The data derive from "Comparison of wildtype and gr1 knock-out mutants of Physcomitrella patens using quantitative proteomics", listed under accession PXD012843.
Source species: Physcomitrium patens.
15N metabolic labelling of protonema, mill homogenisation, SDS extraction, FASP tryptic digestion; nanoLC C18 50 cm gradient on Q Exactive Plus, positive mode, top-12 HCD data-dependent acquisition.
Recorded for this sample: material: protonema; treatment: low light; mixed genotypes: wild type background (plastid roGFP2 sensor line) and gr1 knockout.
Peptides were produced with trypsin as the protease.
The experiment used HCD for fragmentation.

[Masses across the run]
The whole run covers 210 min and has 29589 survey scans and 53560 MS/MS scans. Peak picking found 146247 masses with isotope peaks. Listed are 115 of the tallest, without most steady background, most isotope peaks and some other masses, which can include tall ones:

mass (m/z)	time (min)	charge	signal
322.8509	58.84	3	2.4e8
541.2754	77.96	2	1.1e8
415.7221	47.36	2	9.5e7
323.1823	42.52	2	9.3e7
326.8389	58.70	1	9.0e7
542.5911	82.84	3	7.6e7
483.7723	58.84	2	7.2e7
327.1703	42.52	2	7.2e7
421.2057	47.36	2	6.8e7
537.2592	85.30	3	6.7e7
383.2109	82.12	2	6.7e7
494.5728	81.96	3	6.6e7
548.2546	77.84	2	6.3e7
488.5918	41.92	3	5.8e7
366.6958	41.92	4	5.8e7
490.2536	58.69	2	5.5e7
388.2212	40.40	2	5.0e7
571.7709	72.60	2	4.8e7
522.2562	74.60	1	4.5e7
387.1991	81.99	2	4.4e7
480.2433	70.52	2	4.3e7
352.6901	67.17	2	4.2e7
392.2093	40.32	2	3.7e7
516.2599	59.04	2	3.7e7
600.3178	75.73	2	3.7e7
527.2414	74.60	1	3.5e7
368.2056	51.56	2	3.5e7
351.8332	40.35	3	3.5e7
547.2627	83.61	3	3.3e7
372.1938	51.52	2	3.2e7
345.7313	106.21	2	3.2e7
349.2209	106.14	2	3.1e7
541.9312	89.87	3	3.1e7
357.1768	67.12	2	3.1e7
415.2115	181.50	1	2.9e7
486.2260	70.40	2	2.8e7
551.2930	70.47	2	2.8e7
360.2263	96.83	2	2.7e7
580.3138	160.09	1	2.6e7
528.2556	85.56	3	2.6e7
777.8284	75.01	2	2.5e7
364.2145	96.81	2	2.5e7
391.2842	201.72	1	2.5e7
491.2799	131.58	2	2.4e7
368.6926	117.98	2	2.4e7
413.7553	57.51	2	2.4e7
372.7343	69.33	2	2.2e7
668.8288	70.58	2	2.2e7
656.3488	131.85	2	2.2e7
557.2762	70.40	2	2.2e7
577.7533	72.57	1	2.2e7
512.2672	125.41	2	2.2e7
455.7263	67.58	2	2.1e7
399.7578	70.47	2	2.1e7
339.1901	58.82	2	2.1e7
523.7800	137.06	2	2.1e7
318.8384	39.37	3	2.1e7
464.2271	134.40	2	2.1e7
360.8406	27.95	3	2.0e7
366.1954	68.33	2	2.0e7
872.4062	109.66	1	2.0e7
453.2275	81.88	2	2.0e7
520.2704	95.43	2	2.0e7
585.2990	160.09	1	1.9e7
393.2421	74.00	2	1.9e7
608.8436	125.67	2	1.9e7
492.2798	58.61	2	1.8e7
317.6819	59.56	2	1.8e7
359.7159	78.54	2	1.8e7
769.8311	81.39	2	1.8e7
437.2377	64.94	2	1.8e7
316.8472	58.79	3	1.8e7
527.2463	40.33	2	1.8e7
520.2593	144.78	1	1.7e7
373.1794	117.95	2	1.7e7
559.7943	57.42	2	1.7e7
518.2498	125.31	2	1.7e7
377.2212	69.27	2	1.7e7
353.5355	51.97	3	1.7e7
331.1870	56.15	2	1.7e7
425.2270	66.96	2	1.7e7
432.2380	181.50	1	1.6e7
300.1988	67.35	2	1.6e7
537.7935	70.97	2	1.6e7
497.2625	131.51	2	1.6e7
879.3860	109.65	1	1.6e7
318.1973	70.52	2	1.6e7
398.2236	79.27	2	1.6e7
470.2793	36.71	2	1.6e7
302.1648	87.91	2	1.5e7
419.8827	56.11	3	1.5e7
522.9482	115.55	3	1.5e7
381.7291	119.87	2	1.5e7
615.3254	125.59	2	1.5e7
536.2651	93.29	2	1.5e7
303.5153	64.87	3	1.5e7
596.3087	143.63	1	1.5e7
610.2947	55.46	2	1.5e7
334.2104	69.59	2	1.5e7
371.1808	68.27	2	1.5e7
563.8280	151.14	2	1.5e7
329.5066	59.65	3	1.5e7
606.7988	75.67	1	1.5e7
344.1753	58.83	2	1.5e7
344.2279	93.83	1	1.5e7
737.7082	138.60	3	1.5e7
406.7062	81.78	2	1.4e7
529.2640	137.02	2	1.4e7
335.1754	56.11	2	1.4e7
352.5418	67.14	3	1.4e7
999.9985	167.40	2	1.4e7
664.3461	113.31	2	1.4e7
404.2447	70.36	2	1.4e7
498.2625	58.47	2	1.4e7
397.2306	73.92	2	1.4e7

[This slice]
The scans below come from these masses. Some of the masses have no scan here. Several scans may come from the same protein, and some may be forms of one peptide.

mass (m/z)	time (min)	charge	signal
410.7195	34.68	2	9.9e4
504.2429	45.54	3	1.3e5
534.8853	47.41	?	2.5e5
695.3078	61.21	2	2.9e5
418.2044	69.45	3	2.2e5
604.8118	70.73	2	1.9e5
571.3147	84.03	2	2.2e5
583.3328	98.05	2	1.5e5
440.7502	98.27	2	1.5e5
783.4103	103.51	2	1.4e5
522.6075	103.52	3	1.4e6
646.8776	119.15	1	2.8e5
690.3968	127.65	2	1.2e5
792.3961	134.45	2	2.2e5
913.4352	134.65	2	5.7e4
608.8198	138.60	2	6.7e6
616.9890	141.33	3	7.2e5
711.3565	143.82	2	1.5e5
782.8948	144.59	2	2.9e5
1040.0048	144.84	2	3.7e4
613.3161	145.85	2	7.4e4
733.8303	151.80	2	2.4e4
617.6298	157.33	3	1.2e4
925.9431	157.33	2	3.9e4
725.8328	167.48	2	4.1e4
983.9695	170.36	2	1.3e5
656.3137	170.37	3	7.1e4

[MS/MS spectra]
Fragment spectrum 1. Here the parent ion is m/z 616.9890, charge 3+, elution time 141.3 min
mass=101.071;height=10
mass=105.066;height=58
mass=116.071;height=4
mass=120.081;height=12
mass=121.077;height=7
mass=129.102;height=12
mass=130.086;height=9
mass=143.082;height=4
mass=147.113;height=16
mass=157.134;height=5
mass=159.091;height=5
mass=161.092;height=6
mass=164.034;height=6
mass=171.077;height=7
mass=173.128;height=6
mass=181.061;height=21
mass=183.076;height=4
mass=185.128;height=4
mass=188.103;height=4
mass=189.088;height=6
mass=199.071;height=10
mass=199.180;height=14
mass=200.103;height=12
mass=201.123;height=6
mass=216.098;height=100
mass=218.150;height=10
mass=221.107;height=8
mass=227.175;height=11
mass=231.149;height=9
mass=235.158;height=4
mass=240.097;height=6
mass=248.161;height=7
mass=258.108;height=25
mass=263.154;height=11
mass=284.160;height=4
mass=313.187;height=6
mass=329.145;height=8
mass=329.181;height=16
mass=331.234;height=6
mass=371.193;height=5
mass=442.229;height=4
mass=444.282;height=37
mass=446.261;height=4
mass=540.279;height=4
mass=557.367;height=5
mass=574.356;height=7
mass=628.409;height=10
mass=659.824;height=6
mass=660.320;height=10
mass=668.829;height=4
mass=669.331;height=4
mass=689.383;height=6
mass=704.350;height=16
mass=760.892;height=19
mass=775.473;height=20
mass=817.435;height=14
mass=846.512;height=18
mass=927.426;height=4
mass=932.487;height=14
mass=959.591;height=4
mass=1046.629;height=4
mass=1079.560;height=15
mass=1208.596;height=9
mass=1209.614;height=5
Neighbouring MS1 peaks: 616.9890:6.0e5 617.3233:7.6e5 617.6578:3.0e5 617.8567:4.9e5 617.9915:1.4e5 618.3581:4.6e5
Sequence: SQILAQEFGWDKDLAK, high, 99%
Source protein: Tr-type G domain-containing protein (LOC112284808, A9U245)
Peak assignments: 101.071: Q immonium, 120.081: F immonium, 129.102: y1-18, 130.086: y1-17, 147.113: y1, 157.134: int(LA-28), 159.091: W immonium, 185.128: int(LA), 188.103: a2, 199.071: b2-17, 199.180: int(IL-28), 200.103: int(AQ), 201.123: y2-17, 216.098: b2, 218.150: y2, 227.175: int(IL), 240.097: int(QE-18), 258.108: int(QE), 313.187: int(LAQ), 329.145: int(AQE), 329.181: b3, 331.234: y3, 442.229: int(LAQE), 446.261: y4, 540.279: y9(2+), 574.356: y5, 659.824: y11-18(2+), 660.320: y11-17(2+), 668.829: y11(2+), 669.331: y11(2+) 13C, 689.383: y6, 704.350: y12(2+), 760.892: y13(2+), 817.435: y14(2+), 932.487: y8, 1079.560: y9, 1208.596: y10
Probably mixed in: STSLAFAIPVTK, charge 2, m/z 617.86; its peaks: 189.088: b2, 248.161: y2, 444.282: y4, 557.367: y5, 775.473: y7, 846.512: y8, 959.591: y9, 1046.629: y10

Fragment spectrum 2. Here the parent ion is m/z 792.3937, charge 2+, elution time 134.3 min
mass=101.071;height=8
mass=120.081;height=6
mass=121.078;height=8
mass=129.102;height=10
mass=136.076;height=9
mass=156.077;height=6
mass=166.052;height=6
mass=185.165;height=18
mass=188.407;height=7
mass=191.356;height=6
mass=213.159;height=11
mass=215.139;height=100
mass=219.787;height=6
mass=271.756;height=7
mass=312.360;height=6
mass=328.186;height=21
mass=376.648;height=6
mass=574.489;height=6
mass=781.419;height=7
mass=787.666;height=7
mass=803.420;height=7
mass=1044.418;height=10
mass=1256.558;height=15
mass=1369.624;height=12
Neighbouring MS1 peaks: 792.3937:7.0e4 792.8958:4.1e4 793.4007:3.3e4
Sequence: VLDFSNNAHSGNIPV, fairly high, 85%
Source protein: Leucine-rich repeat-containing N-terminal plant-type domain-containing protein (LOC112273894, A0A7I4CB87)
Peak assignments: 120.081: F immonium, 185.165: a2, 213.159: b2, 215.139: y2, 328.186: b3, 1256.558: b12, 1369.624: b13

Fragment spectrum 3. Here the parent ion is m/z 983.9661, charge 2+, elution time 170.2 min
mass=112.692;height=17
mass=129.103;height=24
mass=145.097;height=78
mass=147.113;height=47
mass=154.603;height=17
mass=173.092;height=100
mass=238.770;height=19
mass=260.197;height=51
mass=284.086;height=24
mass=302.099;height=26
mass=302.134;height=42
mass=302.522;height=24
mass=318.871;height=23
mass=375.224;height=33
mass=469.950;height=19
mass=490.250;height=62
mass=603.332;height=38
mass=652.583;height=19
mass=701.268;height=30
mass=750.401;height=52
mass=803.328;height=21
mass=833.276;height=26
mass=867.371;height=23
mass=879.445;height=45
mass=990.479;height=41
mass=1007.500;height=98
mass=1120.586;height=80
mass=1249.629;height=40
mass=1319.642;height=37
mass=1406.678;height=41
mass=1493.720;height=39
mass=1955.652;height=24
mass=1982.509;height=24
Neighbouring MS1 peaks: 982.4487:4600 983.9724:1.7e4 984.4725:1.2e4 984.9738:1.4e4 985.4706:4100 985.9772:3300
Sequence: TAEGDSSAQIQEFIDDLK, high, 99%
Source protein: Cyanobacterial aminoacyl-tRNA synthetase CAAD domain-containing protein (LOC112276194, A0A2K1IK59)
Peak assignments: 129.103: y1-18, 145.097: a2, 147.113: y1, 173.092: b2, 260.197: y2, 284.086: int(EGD-18), 302.099: int(EGD), 302.134: b3, 375.224: y3, 490.250: y4, 603.332: y5, 701.268: b8-18, 750.401: y6, 879.445: y7, 990.479: y8-17, 1007.500: y8, 1120.586: y9

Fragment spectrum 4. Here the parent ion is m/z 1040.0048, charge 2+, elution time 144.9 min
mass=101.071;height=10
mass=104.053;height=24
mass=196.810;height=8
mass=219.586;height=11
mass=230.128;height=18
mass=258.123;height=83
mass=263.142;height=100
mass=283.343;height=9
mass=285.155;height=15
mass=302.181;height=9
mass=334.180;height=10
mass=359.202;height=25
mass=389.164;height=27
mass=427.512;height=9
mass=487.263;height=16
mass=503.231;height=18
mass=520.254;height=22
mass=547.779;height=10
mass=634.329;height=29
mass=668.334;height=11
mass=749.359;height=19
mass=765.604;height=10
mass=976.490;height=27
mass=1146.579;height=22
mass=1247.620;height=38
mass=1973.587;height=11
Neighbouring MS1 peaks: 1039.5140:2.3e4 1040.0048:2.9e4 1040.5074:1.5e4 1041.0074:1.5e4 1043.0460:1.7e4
Sequence: GVQC(cam)SGSGVTGINLDFGAPSR, fairly high, 90%
Source protein: Leucine-rich repeat-containing N-terminal plant-type domain-containing protein (LOC112273894, A0A7I4CB87)
Peak assignments: 101.071: Q immonium, 285.155: b3, 359.202: y3, 487.263: y5, 634.329: y6, 749.359: y7, 976.490: y9, 1146.579: y11, 1247.620: y12

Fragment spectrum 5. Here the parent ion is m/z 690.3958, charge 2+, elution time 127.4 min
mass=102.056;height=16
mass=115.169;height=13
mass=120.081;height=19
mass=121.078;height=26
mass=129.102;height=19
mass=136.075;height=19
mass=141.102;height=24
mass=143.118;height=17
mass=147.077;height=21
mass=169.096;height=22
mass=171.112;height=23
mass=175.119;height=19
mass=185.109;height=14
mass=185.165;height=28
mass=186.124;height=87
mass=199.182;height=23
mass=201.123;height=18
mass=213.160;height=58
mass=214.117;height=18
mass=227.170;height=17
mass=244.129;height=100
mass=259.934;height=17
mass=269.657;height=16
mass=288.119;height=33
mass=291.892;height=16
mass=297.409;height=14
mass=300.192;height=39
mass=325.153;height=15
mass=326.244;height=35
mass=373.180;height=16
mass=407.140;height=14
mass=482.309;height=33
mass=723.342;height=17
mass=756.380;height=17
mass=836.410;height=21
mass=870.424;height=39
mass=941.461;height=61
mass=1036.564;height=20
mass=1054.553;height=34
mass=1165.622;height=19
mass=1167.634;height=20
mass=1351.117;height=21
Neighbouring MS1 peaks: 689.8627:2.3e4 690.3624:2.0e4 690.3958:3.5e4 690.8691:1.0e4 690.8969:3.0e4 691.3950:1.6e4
Sequence: LVIIANNC(cam)PPLR, high, 99%
Source protein: Ribosomal protein eL8/eL30/eS12/Gadd45 domain-containing protein (LOC112282453, A9RK17)
Peak assignments: 175.119: y1, 185.165: a2, 213.160: b2, 326.244: b3, 482.309: y4, 756.380: y6, 870.424: y7, 941.461: y8, 1054.553: y9, 1167.634: y10

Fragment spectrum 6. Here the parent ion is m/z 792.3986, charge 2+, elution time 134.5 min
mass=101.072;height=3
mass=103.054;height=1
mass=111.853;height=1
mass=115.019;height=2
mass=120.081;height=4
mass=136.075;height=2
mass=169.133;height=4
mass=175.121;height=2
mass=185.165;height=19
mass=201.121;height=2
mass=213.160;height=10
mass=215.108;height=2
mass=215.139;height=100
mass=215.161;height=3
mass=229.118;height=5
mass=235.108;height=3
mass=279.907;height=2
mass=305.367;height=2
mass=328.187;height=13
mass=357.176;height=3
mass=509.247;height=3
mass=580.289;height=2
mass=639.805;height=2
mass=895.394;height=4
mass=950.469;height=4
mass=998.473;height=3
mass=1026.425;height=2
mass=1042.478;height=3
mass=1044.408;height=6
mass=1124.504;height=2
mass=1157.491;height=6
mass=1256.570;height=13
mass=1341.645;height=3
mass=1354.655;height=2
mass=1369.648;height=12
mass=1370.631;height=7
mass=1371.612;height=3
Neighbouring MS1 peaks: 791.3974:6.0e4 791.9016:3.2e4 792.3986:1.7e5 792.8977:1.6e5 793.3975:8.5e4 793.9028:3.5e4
Same precursor as scan 2 and at about the same time. Shared peaks include that scan's b2, b3, b12, b13 and y2.
Sequence: VLDFSNNAHSGNIPV, medium, 70%
Source protein: Leucine-rich repeat-containing N-terminal plant-type domain-containing protein (LOC112273894, A0A7I4CB87), if the peptide is right
Peak assignments: 120.081: F immonium, 185.165: a2, 213.160: b2, 215.139: y2, 229.118: int(LD), 235.108: int(FS), 328.187: b3, 998.473: b9, 1124.504: b11-18, 1256.570: b12, 1369.648: b13, 1371.612: y13

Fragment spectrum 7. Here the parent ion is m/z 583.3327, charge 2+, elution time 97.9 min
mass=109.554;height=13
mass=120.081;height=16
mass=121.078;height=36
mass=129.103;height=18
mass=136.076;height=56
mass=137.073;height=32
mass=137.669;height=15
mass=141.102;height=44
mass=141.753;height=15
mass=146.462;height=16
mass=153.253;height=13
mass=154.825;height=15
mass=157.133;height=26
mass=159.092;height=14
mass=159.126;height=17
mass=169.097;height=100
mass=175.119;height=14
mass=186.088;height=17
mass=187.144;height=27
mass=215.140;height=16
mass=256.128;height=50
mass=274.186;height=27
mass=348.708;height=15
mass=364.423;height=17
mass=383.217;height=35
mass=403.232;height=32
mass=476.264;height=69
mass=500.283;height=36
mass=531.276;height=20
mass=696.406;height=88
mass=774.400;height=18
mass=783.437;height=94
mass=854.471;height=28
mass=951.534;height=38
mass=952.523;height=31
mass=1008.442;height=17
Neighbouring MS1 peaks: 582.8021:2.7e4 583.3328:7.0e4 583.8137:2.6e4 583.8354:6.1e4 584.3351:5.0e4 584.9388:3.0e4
Sequence: LTPASPVPEVR, high, 99%
Source protein: a variant or close relative of Eukaryotic translation initiation factor 3 subunit A (LOC112277869, A0A2K1ICN3)
Peak assignments: 141.102: int(PA-28), 169.097: int(PA), 175.119: y1, 187.144: a2, 215.140: b2, 256.128: int(PAS), 274.186: y2, 348.708: y6(2+), 383.217: y7-18(2+), 403.232: y3, 476.264: y9(2+), 500.283: y4, 696.406: y6, 783.437: y7, 854.471: y8, 951.534: y9

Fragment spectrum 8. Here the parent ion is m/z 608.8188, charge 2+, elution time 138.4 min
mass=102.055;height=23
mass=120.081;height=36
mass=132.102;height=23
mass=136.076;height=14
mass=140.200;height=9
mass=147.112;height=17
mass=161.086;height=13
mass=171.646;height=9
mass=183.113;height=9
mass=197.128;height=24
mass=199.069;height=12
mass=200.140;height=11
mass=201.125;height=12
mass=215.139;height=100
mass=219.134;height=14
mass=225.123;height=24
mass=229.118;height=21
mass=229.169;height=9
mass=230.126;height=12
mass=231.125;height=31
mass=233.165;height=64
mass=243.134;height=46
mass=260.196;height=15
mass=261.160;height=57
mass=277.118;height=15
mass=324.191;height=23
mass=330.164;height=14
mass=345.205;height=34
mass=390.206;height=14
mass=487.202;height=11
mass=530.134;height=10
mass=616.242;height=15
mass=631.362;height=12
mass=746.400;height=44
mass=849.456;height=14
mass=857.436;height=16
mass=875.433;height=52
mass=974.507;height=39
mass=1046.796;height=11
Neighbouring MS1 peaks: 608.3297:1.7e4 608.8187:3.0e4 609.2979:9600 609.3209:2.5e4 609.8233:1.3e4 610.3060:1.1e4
Sequence: ELVEDIEELK, high, 99%
Source protein: Cyanobacterial aminoacyl-tRNA synthetase CAAD domain-containing protein (LOC112276194, A0A2K1IK59)
Peak assignments: 102.055: a1, 147.112: y1, 201.125: int(VE-28), 215.139: a2, 225.123: b2-18, 229.118: int(VE), 243.134: b2, 260.196: y2, 324.191: b3-18, 487.202: int(EDIE), 631.362: y5, 746.400: y6, 857.436: y7-18, 875.433: y7, 974.507: y8

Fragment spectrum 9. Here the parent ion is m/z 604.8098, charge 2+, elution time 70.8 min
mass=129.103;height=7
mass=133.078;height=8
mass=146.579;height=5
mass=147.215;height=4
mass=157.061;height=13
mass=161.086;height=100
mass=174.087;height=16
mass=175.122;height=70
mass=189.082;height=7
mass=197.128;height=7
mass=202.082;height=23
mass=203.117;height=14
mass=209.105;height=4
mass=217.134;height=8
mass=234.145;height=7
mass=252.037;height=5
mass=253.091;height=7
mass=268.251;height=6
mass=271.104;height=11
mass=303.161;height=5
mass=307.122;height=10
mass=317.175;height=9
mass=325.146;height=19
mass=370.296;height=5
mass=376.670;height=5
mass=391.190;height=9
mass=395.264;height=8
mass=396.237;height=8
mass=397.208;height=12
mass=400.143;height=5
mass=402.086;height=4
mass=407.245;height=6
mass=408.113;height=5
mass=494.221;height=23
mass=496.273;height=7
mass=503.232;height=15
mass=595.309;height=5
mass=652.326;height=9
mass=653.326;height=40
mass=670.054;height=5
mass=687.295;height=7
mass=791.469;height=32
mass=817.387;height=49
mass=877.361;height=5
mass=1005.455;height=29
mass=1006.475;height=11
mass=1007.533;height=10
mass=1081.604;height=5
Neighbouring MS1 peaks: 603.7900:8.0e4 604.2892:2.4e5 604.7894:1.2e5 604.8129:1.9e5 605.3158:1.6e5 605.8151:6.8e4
Sequence: NSSEPVVVYSK, high, 99%
Source protein: Glutaredoxin domain-containing protein (LOC112280307, A0A2K1KTP0)
Peak assignments: 129.103: y1-18, 174.087: a2, 202.082: b2, 234.145: y2, 271.104: b3-18, 396.237: y7(2+), 397.208: y3, 400.143: b4-18, 496.273: y4, 791.469: y7, 1007.533: y9

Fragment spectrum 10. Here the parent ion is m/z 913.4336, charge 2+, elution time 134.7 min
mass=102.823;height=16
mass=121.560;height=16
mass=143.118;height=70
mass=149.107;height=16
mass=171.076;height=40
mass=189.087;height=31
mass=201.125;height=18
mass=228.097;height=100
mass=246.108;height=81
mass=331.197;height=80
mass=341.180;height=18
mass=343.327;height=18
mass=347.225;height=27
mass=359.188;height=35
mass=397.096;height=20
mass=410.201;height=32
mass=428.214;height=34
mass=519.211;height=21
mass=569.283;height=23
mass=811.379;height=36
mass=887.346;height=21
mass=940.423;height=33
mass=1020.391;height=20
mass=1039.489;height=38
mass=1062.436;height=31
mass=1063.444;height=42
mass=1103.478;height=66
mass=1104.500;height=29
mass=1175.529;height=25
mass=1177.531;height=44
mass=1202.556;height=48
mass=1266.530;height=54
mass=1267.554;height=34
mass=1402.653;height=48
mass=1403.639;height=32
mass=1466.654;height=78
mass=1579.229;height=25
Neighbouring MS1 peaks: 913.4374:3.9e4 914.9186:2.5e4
Sequence: STGISLYYEM(ox)TSESLK picked at isotope +1, fairly high, 90%
Source protein: Tr-type G domain-containing protein (LOC112284808, A9U245)
Peak assignments: 171.076: b2-18, 189.087: b2, 228.097: b3-18, 246.108: b3, 331.197: a4, 341.180: b4-18, 347.225: y3, 359.188: b4, 428.214: b5-18, 811.379: y7, 940.423: y8, 1039.489: y9-64, 1103.478: y9, 1266.530: y10, 1402.653: y12-64, 1466.654: y12

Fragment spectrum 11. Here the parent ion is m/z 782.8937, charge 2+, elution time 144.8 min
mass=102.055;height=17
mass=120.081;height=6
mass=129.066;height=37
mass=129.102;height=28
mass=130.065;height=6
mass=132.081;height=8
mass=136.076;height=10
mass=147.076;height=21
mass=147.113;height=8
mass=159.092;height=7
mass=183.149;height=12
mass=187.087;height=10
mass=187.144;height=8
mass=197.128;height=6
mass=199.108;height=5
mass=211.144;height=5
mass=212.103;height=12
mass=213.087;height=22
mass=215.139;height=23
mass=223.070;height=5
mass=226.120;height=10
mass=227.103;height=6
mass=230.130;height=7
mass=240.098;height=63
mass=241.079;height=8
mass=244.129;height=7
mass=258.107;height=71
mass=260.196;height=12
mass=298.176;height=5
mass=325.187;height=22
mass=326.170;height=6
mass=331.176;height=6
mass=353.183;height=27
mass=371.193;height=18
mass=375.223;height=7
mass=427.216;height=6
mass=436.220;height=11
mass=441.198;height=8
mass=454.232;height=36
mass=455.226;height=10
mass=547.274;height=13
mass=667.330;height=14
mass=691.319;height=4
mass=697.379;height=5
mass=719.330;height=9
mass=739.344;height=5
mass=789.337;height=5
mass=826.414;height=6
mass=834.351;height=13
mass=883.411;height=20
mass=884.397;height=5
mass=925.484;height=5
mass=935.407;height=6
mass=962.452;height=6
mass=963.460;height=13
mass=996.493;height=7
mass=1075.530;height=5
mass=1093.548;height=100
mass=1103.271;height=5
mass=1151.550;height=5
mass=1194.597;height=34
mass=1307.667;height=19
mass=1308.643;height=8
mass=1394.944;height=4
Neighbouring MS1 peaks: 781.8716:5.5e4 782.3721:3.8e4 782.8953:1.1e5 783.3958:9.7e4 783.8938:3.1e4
Sequence: EQITPLSEYEDKL, high, 99%
Source protein: Tr-type G domain-containing protein (LOC112284808, A9U245)
Peak assignments: 102.055: a1, 136.076: Y immonium, 183.149: int(PL-28), 187.144: int(IT-28), 197.128: int(IT-18), 199.108: int(TP), 211.144: int(PL), 215.139: int(IT), 240.098: b2-18, 241.079: b2-17, 244.129: int(DK), 258.107: b2, 260.196: y2, 298.176: int(PLS), 353.183: b3-18, 371.193: b3, 375.223: y3, 427.216: int(PLSE), 454.232: b4-18, 547.274: y9(2+), 667.330: y5, 719.330: int(PLSEYE), 883.411: y7, 996.493: y8, 1075.530: y9-18, 1093.548: y9, 1194.597: y10, 1307.667: y11

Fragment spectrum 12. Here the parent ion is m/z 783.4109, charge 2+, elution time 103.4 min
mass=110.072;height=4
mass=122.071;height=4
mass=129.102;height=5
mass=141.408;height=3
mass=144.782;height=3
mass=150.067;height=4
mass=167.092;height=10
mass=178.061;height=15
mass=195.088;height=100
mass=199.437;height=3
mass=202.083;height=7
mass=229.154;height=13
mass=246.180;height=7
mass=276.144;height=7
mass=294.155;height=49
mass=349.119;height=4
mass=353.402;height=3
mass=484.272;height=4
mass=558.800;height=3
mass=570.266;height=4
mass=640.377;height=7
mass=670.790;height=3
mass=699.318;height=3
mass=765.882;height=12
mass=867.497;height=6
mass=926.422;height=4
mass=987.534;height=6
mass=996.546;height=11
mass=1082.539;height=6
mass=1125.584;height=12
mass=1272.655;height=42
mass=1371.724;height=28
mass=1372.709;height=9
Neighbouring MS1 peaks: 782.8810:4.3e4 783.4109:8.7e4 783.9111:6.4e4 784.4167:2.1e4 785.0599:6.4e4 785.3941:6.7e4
Sequence: GHVFEEVQRPGTPL, high, 99%
Source protein: Tr-type G domain-containing protein (LOC112284808, A9U245)
Peak assignments: 110.072: H immonium, 167.092: a2, 195.088: b2, 229.154: y2, 276.144: b3-18, 294.155: b3, 484.272: y5, 570.266: b5, 640.377: y6, 867.497: y8, 996.546: y9, 1082.539: b9, 1125.584: y10, 1272.655: y11, 1371.724: y12

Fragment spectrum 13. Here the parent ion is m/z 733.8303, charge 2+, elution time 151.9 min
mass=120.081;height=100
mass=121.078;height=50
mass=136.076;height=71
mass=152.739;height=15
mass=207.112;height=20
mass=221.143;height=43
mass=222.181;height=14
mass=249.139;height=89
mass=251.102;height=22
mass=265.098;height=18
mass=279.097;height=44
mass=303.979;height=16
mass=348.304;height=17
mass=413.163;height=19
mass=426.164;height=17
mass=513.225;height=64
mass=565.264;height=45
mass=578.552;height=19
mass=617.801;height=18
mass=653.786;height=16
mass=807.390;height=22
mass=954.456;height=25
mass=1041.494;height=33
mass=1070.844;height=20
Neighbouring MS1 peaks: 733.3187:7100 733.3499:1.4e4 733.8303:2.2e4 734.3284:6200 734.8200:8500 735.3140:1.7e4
Sequence: YDFSFEIGDM(ox)VK, fairly high, 90%
Source protein: S1 motif domain-containing protein (LOC112287674, A0A2K1K004)
Peak assignments: 120.081: F immonium, 136.076: Y immonium, 251.102: a2, 279.097: b2, 426.164: b3, 565.264: y5, 807.390: y7, 954.456: y8, 1041.494: y9

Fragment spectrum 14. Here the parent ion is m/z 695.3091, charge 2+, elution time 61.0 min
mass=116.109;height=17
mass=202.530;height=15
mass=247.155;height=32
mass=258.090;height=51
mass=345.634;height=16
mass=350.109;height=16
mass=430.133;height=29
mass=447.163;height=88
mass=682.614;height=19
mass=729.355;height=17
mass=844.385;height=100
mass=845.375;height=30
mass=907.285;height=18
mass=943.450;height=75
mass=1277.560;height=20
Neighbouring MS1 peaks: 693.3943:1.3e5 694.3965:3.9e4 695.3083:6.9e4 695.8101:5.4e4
Sequence: RQESVEDVPC(cam)GN, fairly high, 90%
Source protein: Tr-type G domain-containing protein (LOC112284808, A9U245)
Peak assignments: 258.090: int(PC(cam)), 350.109: y3, 430.133: y4-17, 447.163: y4, 729.355: b6, 844.385: b7, 943.450: b8

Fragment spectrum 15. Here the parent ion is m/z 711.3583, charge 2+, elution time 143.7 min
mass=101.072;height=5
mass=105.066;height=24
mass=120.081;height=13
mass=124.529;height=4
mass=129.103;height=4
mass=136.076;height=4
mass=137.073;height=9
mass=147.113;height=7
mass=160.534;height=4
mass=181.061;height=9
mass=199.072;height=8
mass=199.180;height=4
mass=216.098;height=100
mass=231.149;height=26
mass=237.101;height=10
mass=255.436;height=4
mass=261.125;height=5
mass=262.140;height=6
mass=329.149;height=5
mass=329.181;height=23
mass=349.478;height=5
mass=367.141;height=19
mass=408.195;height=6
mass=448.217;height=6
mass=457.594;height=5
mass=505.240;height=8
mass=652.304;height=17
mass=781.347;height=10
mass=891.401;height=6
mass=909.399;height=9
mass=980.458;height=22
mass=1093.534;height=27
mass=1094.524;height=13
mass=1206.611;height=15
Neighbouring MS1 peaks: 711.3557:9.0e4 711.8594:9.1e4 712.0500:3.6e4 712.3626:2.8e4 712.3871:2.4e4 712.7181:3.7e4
Relative to scan 1, the neutral mass is about 427.24 Da lighter. Shared peaks include that scan's b2, b3 and y1. Shifted by that mass: scan 1's y6 to 262.140 (y2 here), y8 to 505.240 (y4 here), y9 to 652.304 (y5 here), y10 to 781.347 (y6 here).
Sequence: SQILAQEFGWDK, high, 99%
Source protein: Tr-type G domain-containing protein (LOC112284808, A9U245)
Peak assignments: 101.072: Q immonium, 120.081: F immonium, 129.103: y1-18, 147.113: y1, 199.072: b2-17, 216.098: b2, 262.140: y2, 329.181: b3, 448.217: y3, 505.240: y4, 652.304: y5, 781.347: y6, 891.401: y7-18, 909.399: y7, 980.458: y8, 1093.534: y9, 1206.611: y10

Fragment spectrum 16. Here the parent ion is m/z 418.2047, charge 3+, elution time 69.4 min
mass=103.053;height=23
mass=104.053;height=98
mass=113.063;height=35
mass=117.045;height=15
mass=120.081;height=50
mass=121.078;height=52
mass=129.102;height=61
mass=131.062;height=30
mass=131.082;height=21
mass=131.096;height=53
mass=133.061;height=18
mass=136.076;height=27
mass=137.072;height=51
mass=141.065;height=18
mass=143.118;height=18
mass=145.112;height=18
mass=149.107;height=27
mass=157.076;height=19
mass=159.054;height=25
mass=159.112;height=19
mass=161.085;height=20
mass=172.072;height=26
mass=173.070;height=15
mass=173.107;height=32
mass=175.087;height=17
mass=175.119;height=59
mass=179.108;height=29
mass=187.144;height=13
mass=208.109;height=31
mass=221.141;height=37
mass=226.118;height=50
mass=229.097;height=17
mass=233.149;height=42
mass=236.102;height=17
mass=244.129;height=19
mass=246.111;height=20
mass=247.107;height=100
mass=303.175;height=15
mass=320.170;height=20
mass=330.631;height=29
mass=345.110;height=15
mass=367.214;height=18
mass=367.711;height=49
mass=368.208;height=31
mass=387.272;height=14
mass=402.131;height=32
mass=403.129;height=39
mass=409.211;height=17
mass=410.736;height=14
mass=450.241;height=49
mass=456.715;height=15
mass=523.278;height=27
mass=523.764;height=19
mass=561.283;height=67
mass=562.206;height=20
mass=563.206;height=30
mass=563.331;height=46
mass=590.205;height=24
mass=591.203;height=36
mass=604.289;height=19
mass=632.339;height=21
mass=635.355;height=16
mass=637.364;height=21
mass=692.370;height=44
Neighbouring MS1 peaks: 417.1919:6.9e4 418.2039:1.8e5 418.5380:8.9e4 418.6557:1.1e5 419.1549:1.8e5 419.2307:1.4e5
Sequence: MGEDKEIFQR, high, 99%
Source protein: Eukaryotic translation initiation factor 3 subunit A (LOC112277869, A0A2K1ICN3)
Peak assignments: 104.053: M immonium, 120.081: F immonium, 175.119: y1, 303.175: y2, 410.736: y6(2+), 450.241: y3, 523.764: y8-18(2+), 561.283: y9(2+), 563.331: y4, 692.370: y5

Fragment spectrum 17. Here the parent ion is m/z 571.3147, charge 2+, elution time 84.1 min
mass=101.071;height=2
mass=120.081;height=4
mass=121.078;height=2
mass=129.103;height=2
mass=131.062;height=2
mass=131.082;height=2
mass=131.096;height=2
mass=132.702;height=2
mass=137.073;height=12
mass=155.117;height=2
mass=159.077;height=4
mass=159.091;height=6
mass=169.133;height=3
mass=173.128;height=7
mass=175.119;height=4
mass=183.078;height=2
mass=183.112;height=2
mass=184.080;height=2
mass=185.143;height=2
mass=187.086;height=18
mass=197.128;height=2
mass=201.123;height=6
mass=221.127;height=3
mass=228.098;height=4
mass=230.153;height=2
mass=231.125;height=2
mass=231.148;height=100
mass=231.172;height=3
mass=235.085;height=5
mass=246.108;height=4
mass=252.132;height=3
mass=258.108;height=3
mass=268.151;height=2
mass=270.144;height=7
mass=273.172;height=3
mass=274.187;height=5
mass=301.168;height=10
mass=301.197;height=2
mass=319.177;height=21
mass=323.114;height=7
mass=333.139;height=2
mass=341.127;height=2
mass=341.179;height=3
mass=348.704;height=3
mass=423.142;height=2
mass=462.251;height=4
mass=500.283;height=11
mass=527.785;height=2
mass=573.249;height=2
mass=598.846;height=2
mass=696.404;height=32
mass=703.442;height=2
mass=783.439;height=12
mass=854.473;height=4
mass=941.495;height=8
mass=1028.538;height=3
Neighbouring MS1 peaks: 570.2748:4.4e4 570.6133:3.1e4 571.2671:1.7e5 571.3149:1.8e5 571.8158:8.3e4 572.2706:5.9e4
Sequence: LSSASPVPEVR, high, 99%
Source protein: Eukaryotic translation initiation factor 3 subunit A (LOC112277869, A0A2K1ICN3)
Peak assignments: 173.128: a2, 175.119: y1, 183.112: b2-18, 201.123: b2, 228.098: int(SSA-18), 246.108: int(SSA), 270.144: b3-18, 274.187: y2, 333.139: int(SSAS), 341.179: b4-18, 348.704: y6(2+), 462.251: y9-18(2+), 500.283: y4, 696.404: y6, 783.439: y7, 854.473: y8, 1028.538: y10

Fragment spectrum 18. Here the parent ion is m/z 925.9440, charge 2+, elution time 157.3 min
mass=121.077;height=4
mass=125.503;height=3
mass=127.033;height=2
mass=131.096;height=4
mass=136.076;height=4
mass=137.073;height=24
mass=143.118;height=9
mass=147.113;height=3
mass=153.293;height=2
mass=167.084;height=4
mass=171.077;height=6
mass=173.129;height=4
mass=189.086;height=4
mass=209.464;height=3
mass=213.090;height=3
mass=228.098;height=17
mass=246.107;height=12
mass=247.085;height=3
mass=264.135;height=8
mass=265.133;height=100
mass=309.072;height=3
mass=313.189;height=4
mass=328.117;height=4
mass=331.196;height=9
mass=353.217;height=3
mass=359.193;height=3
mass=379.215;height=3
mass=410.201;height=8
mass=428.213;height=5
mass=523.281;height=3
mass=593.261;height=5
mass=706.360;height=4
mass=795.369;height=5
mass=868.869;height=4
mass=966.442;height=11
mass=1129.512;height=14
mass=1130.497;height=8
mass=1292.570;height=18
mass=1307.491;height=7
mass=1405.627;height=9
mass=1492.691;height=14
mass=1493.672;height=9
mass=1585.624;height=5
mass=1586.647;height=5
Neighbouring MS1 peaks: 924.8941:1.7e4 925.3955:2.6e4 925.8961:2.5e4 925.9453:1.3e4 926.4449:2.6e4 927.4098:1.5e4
Sequence: STGISLYYEMTEESLK, high, 99%
Source protein: a variant or close relative of Tr-type G domain-containing protein (LOC112284808, A9U245)
Peak assignments: 136.076: Y immonium, 147.113: y1, 171.077: b2-18, 189.086: b2, 228.098: b3-18, 246.107: b3, 331.196: a4, 359.193: b4, 428.213: b5-18, 706.360: y6, 966.442: y8, 1129.512: y9, 1292.570: y10, 1492.691: y12

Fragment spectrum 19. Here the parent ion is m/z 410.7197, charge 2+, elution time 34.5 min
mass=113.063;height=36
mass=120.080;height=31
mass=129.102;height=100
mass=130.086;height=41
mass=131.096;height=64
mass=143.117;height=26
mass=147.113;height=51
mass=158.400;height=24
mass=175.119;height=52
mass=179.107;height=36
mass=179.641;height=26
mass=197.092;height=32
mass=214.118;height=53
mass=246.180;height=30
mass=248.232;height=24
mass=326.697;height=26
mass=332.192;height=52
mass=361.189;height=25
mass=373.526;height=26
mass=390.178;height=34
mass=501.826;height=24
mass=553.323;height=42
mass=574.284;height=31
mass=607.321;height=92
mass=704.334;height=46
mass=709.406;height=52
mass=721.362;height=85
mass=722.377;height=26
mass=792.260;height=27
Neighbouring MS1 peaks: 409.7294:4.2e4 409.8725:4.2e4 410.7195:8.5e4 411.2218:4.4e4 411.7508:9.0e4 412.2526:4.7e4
Sequence: VNFQGQK, high, 99%
Source protein: Peptidase S8/S53 domain-containing protein (LOC112291551, A0A2K1JI70)
Peak assignments: 120.080: F immonium, 129.102: y1-18, 130.086: y1-17, 147.113: y1, 197.092: b2-17, 214.118: b2, 332.192: y3, 361.189: b3, 390.178: int(NFQ), 607.321: y5, 704.334: y6-17, 721.362: y6

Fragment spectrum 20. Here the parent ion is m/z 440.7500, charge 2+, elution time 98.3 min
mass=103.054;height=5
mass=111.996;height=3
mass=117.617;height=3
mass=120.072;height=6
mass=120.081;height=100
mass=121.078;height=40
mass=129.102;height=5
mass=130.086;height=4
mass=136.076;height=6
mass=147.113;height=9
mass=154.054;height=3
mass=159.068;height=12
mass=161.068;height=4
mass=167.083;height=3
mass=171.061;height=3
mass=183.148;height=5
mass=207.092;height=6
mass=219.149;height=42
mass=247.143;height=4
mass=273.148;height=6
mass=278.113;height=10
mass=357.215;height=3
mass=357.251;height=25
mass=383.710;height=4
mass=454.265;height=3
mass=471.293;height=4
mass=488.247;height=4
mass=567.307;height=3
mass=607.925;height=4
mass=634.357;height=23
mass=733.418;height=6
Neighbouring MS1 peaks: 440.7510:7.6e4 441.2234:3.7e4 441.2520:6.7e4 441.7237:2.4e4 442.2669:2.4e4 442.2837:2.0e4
Sequence: FVYNPIK, high, 99%
Source protein: Tr-type G domain-containing protein (LOC112284808, A9U245)
Peak assignments: 120.081: F immonium, 129.102: y1-18, 130.086: y1-17, 136.076: Y immonium, 147.113: y1, 219.149: a2, 247.143: b2, 278.113: int(YN), 357.251: y3, 454.265: y4-17, 471.293: y4, 634.357: y5, 733.418: y6

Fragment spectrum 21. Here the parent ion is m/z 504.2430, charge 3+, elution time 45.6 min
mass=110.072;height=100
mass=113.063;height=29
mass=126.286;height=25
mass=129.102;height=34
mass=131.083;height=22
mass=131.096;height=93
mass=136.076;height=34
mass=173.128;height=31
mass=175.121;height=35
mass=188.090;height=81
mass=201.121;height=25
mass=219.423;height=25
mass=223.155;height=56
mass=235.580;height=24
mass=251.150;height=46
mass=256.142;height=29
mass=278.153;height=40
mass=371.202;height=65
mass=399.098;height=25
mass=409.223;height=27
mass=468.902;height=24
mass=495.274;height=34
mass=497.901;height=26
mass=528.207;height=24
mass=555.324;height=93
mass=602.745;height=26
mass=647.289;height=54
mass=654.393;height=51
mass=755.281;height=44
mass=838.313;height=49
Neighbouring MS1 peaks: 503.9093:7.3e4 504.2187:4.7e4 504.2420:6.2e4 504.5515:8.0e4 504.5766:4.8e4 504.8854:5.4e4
Sequence: HIGGC(cam)DDTVALHSK picked at isotope +1, fairly high, 90%
Source protein: Glutaredoxin domain-containing protein (LOC112280307, A0A2K1KTP0)
Peak assignments: 110.072: H immonium, 129.102: y1-18, 173.128: int(TV-28), 201.121: int(TV), 223.155: a2, 251.150: b2, 371.202: y3, 497.901: prec-18(3+), 555.324: y5, 654.393: y6, 755.281: b7, 838.313: b8-18

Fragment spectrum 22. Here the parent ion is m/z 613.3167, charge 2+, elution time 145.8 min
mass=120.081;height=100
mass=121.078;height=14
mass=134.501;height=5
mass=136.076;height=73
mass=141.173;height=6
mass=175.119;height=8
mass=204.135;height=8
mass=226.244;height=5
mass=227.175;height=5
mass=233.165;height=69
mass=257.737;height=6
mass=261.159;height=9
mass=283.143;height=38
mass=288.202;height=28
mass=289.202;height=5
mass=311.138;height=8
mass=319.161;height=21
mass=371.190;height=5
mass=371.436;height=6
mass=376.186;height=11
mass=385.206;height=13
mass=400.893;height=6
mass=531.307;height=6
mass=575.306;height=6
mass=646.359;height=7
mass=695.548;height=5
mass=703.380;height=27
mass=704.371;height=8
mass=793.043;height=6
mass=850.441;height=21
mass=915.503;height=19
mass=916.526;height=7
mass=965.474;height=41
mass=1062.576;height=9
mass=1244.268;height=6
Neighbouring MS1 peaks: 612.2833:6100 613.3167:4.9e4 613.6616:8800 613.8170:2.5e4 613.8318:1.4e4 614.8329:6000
Sequence: FIDFGAATDLR, high, 99%
Source protein: Protein kinase domain-containing protein (LOC112289309, A0A2K1L7A1)
Peak assignments: 120.081: F immonium, 175.119: y1, 233.165: a2, 261.159: b2, 288.202: y2, 376.186: b3, 850.441: y8, 965.474: y9

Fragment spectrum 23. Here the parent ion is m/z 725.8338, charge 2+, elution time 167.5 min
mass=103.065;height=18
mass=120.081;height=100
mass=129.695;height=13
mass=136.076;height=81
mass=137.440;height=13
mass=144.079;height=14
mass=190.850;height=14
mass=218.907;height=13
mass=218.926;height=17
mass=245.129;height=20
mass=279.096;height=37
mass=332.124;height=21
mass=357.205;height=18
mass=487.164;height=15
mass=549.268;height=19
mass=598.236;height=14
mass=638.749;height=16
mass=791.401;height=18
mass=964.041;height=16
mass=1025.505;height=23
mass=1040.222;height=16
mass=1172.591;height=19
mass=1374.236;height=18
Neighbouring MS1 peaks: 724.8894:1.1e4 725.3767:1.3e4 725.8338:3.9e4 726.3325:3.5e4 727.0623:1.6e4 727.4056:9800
Compared with scan 13, the neutral mass is about 15.99 Da lighter. Recurring here: that scan's b2. Shifted by that mass: that scan's y5 to 549.268, y7 to 791.401, y9 to 1025.505.
Sequence: YDFSFEIGDMVK, fairly high, 90%
Source protein: S1 motif domain-containing protein (LOC112287674, A0A2K1K004)
Peak assignments: 120.081: F immonium, 136.076: Y immonium, 279.096: b2, 549.268: y5, 791.401: y7, 1025.505: y9

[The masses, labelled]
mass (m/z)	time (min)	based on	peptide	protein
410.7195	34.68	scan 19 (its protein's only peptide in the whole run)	VNFQGQK	Peptidase S8/S53 domain-containing protein (A0A2K1JI70) (rests on one peptide)
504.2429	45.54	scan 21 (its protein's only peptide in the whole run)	HIGGC(cam)DDTVALHSK picked at isotope +1	Glutaredoxin domain-containing protein (A0A2K1KTP0) (rests on one peptide)
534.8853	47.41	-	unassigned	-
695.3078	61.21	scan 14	RQESVEDVPC(cam)GN	Tr-type G domain-containing protein (A9U245)
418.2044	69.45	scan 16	MGEDKEIFQR	Eukaryotic translation initiation factor 3 subunit A (A0A2K1ICN3)
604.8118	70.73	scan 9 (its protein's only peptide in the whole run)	NSSEPVVVYSK	Glutaredoxin domain-containing protein (A0A2K1KTP0) (rests on one peptide)
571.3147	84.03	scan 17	LSSASPVPEVR	Eukaryotic translation initiation factor 3 subunit A (A0A2K1ICN3)
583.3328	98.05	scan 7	LTPASPVPEVR	a variant or close relative of Eukaryotic translation initiation factor 3 subunit A (A0A2K1ICN3)
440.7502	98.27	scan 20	FVYNPIK	Tr-type G domain-containing protein (A9U245)
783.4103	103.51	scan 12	GHVFEEVQRPGTPL	Tr-type G domain-containing protein (A9U245)
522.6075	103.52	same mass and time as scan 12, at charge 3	GHVFEEVQRPGTPL	Tr-type G domain-containing protein (A9U245)
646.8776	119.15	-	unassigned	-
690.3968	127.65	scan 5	LVIIANNC(cam)PPLR	Ribosomal protein eL8/eL30/eS12/Gadd45 domain-containing protein (A9RK17)
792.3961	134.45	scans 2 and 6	VLDFSNNAHSGNIPV	Leucine-rich repeat-containing N-terminal plant-type domain-containing protein (A0A7I4CB87)
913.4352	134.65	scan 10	STGISLYYEM(ox)TSESLK picked at isotope +1	Tr-type G domain-containing protein (A9U245)
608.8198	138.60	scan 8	ELVEDIEELK	Cyanobacterial aminoacyl-tRNA synthetase CAAD domain-containing protein (A0A2K1IK59)
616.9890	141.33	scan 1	SQILAQEFGWDKDLAK	Tr-type G domain-containing protein (A9U245)
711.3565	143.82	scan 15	SQILAQEFGWDK	Tr-type G domain-containing protein (A9U245)
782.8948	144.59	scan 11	EQITPLSEYEDKL	Tr-type G domain-containing protein (A9U245)
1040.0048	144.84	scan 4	GVQC(cam)SGSGVTGINLDFGAPSR	Leucine-rich repeat-containing N-terminal plant-type domain-containing protein (A0A7I4CB87)
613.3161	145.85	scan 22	FIDFGAATDLR	Protein kinase domain-containing protein (A0A2K1L7A1)
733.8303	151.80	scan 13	YDFSFEIGDM(ox)VK	S1 motif domain-containing protein (A0A2K1K004)
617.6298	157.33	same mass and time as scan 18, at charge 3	STGISLYYEMTEESLK	a variant or close relative of Tr-type G domain-containing protein (A9U245)
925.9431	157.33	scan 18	STGISLYYEMTEESLK	a variant or close relative of Tr-type G domain-containing protein (A9U245)
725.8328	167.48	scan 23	YDFSFEIGDMVK	S1 motif domain-containing protein (A0A2K1K004)
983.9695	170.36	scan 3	TAEGDSSAQIQEFIDDLK	Cyanobacterial aminoacyl-tRNA synthetase CAAD domain-containing protein (A0A2K1IK59)
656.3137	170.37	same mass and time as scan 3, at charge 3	TAEGDSSAQIQEFIDDLK	Cyanobacterial aminoacyl-tRNA synthetase CAAD domain-containing protein (A0A2K1IK59)

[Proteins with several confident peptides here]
- Scans 1, 10, 11, 12, 14, 15, 18 and 20: 8 peptides of Tr-type G domain-containing protein (LOC112284808, A9U245) or of its close relatives.
- Scans 2 and 4: 2 peptides of Leucine-rich repeat-containing N-terminal plant-type domain-containing protein (LOC112273894, A0A7I4CB87). These scans cover residues 94-114 and 276-290 of its 340 residues. Scan 6 may belong here too.
- Scans 3 and 8: 2 peptides of Cyanobacterial aminoacyl-tRNA synthetase CAAD domain-containing protein (LOC112276194, A0A2K1IK59). These scans cover residues 68-85 and 152-161 of its 175 residues.
- Scans 7, 16 and 17: 3 peptides of Eukaryotic translation initiation factor 3 subunit A (LOC112277869, A0A2K1ICN3) or of its close relatives.
- Scans 9 and 21: 2 peptides of Glutaredoxin domain-containing protein (LOC112280307, A0A2K1KTP0). These scans cover residues 135-145 and 200-213 of its 228 residues.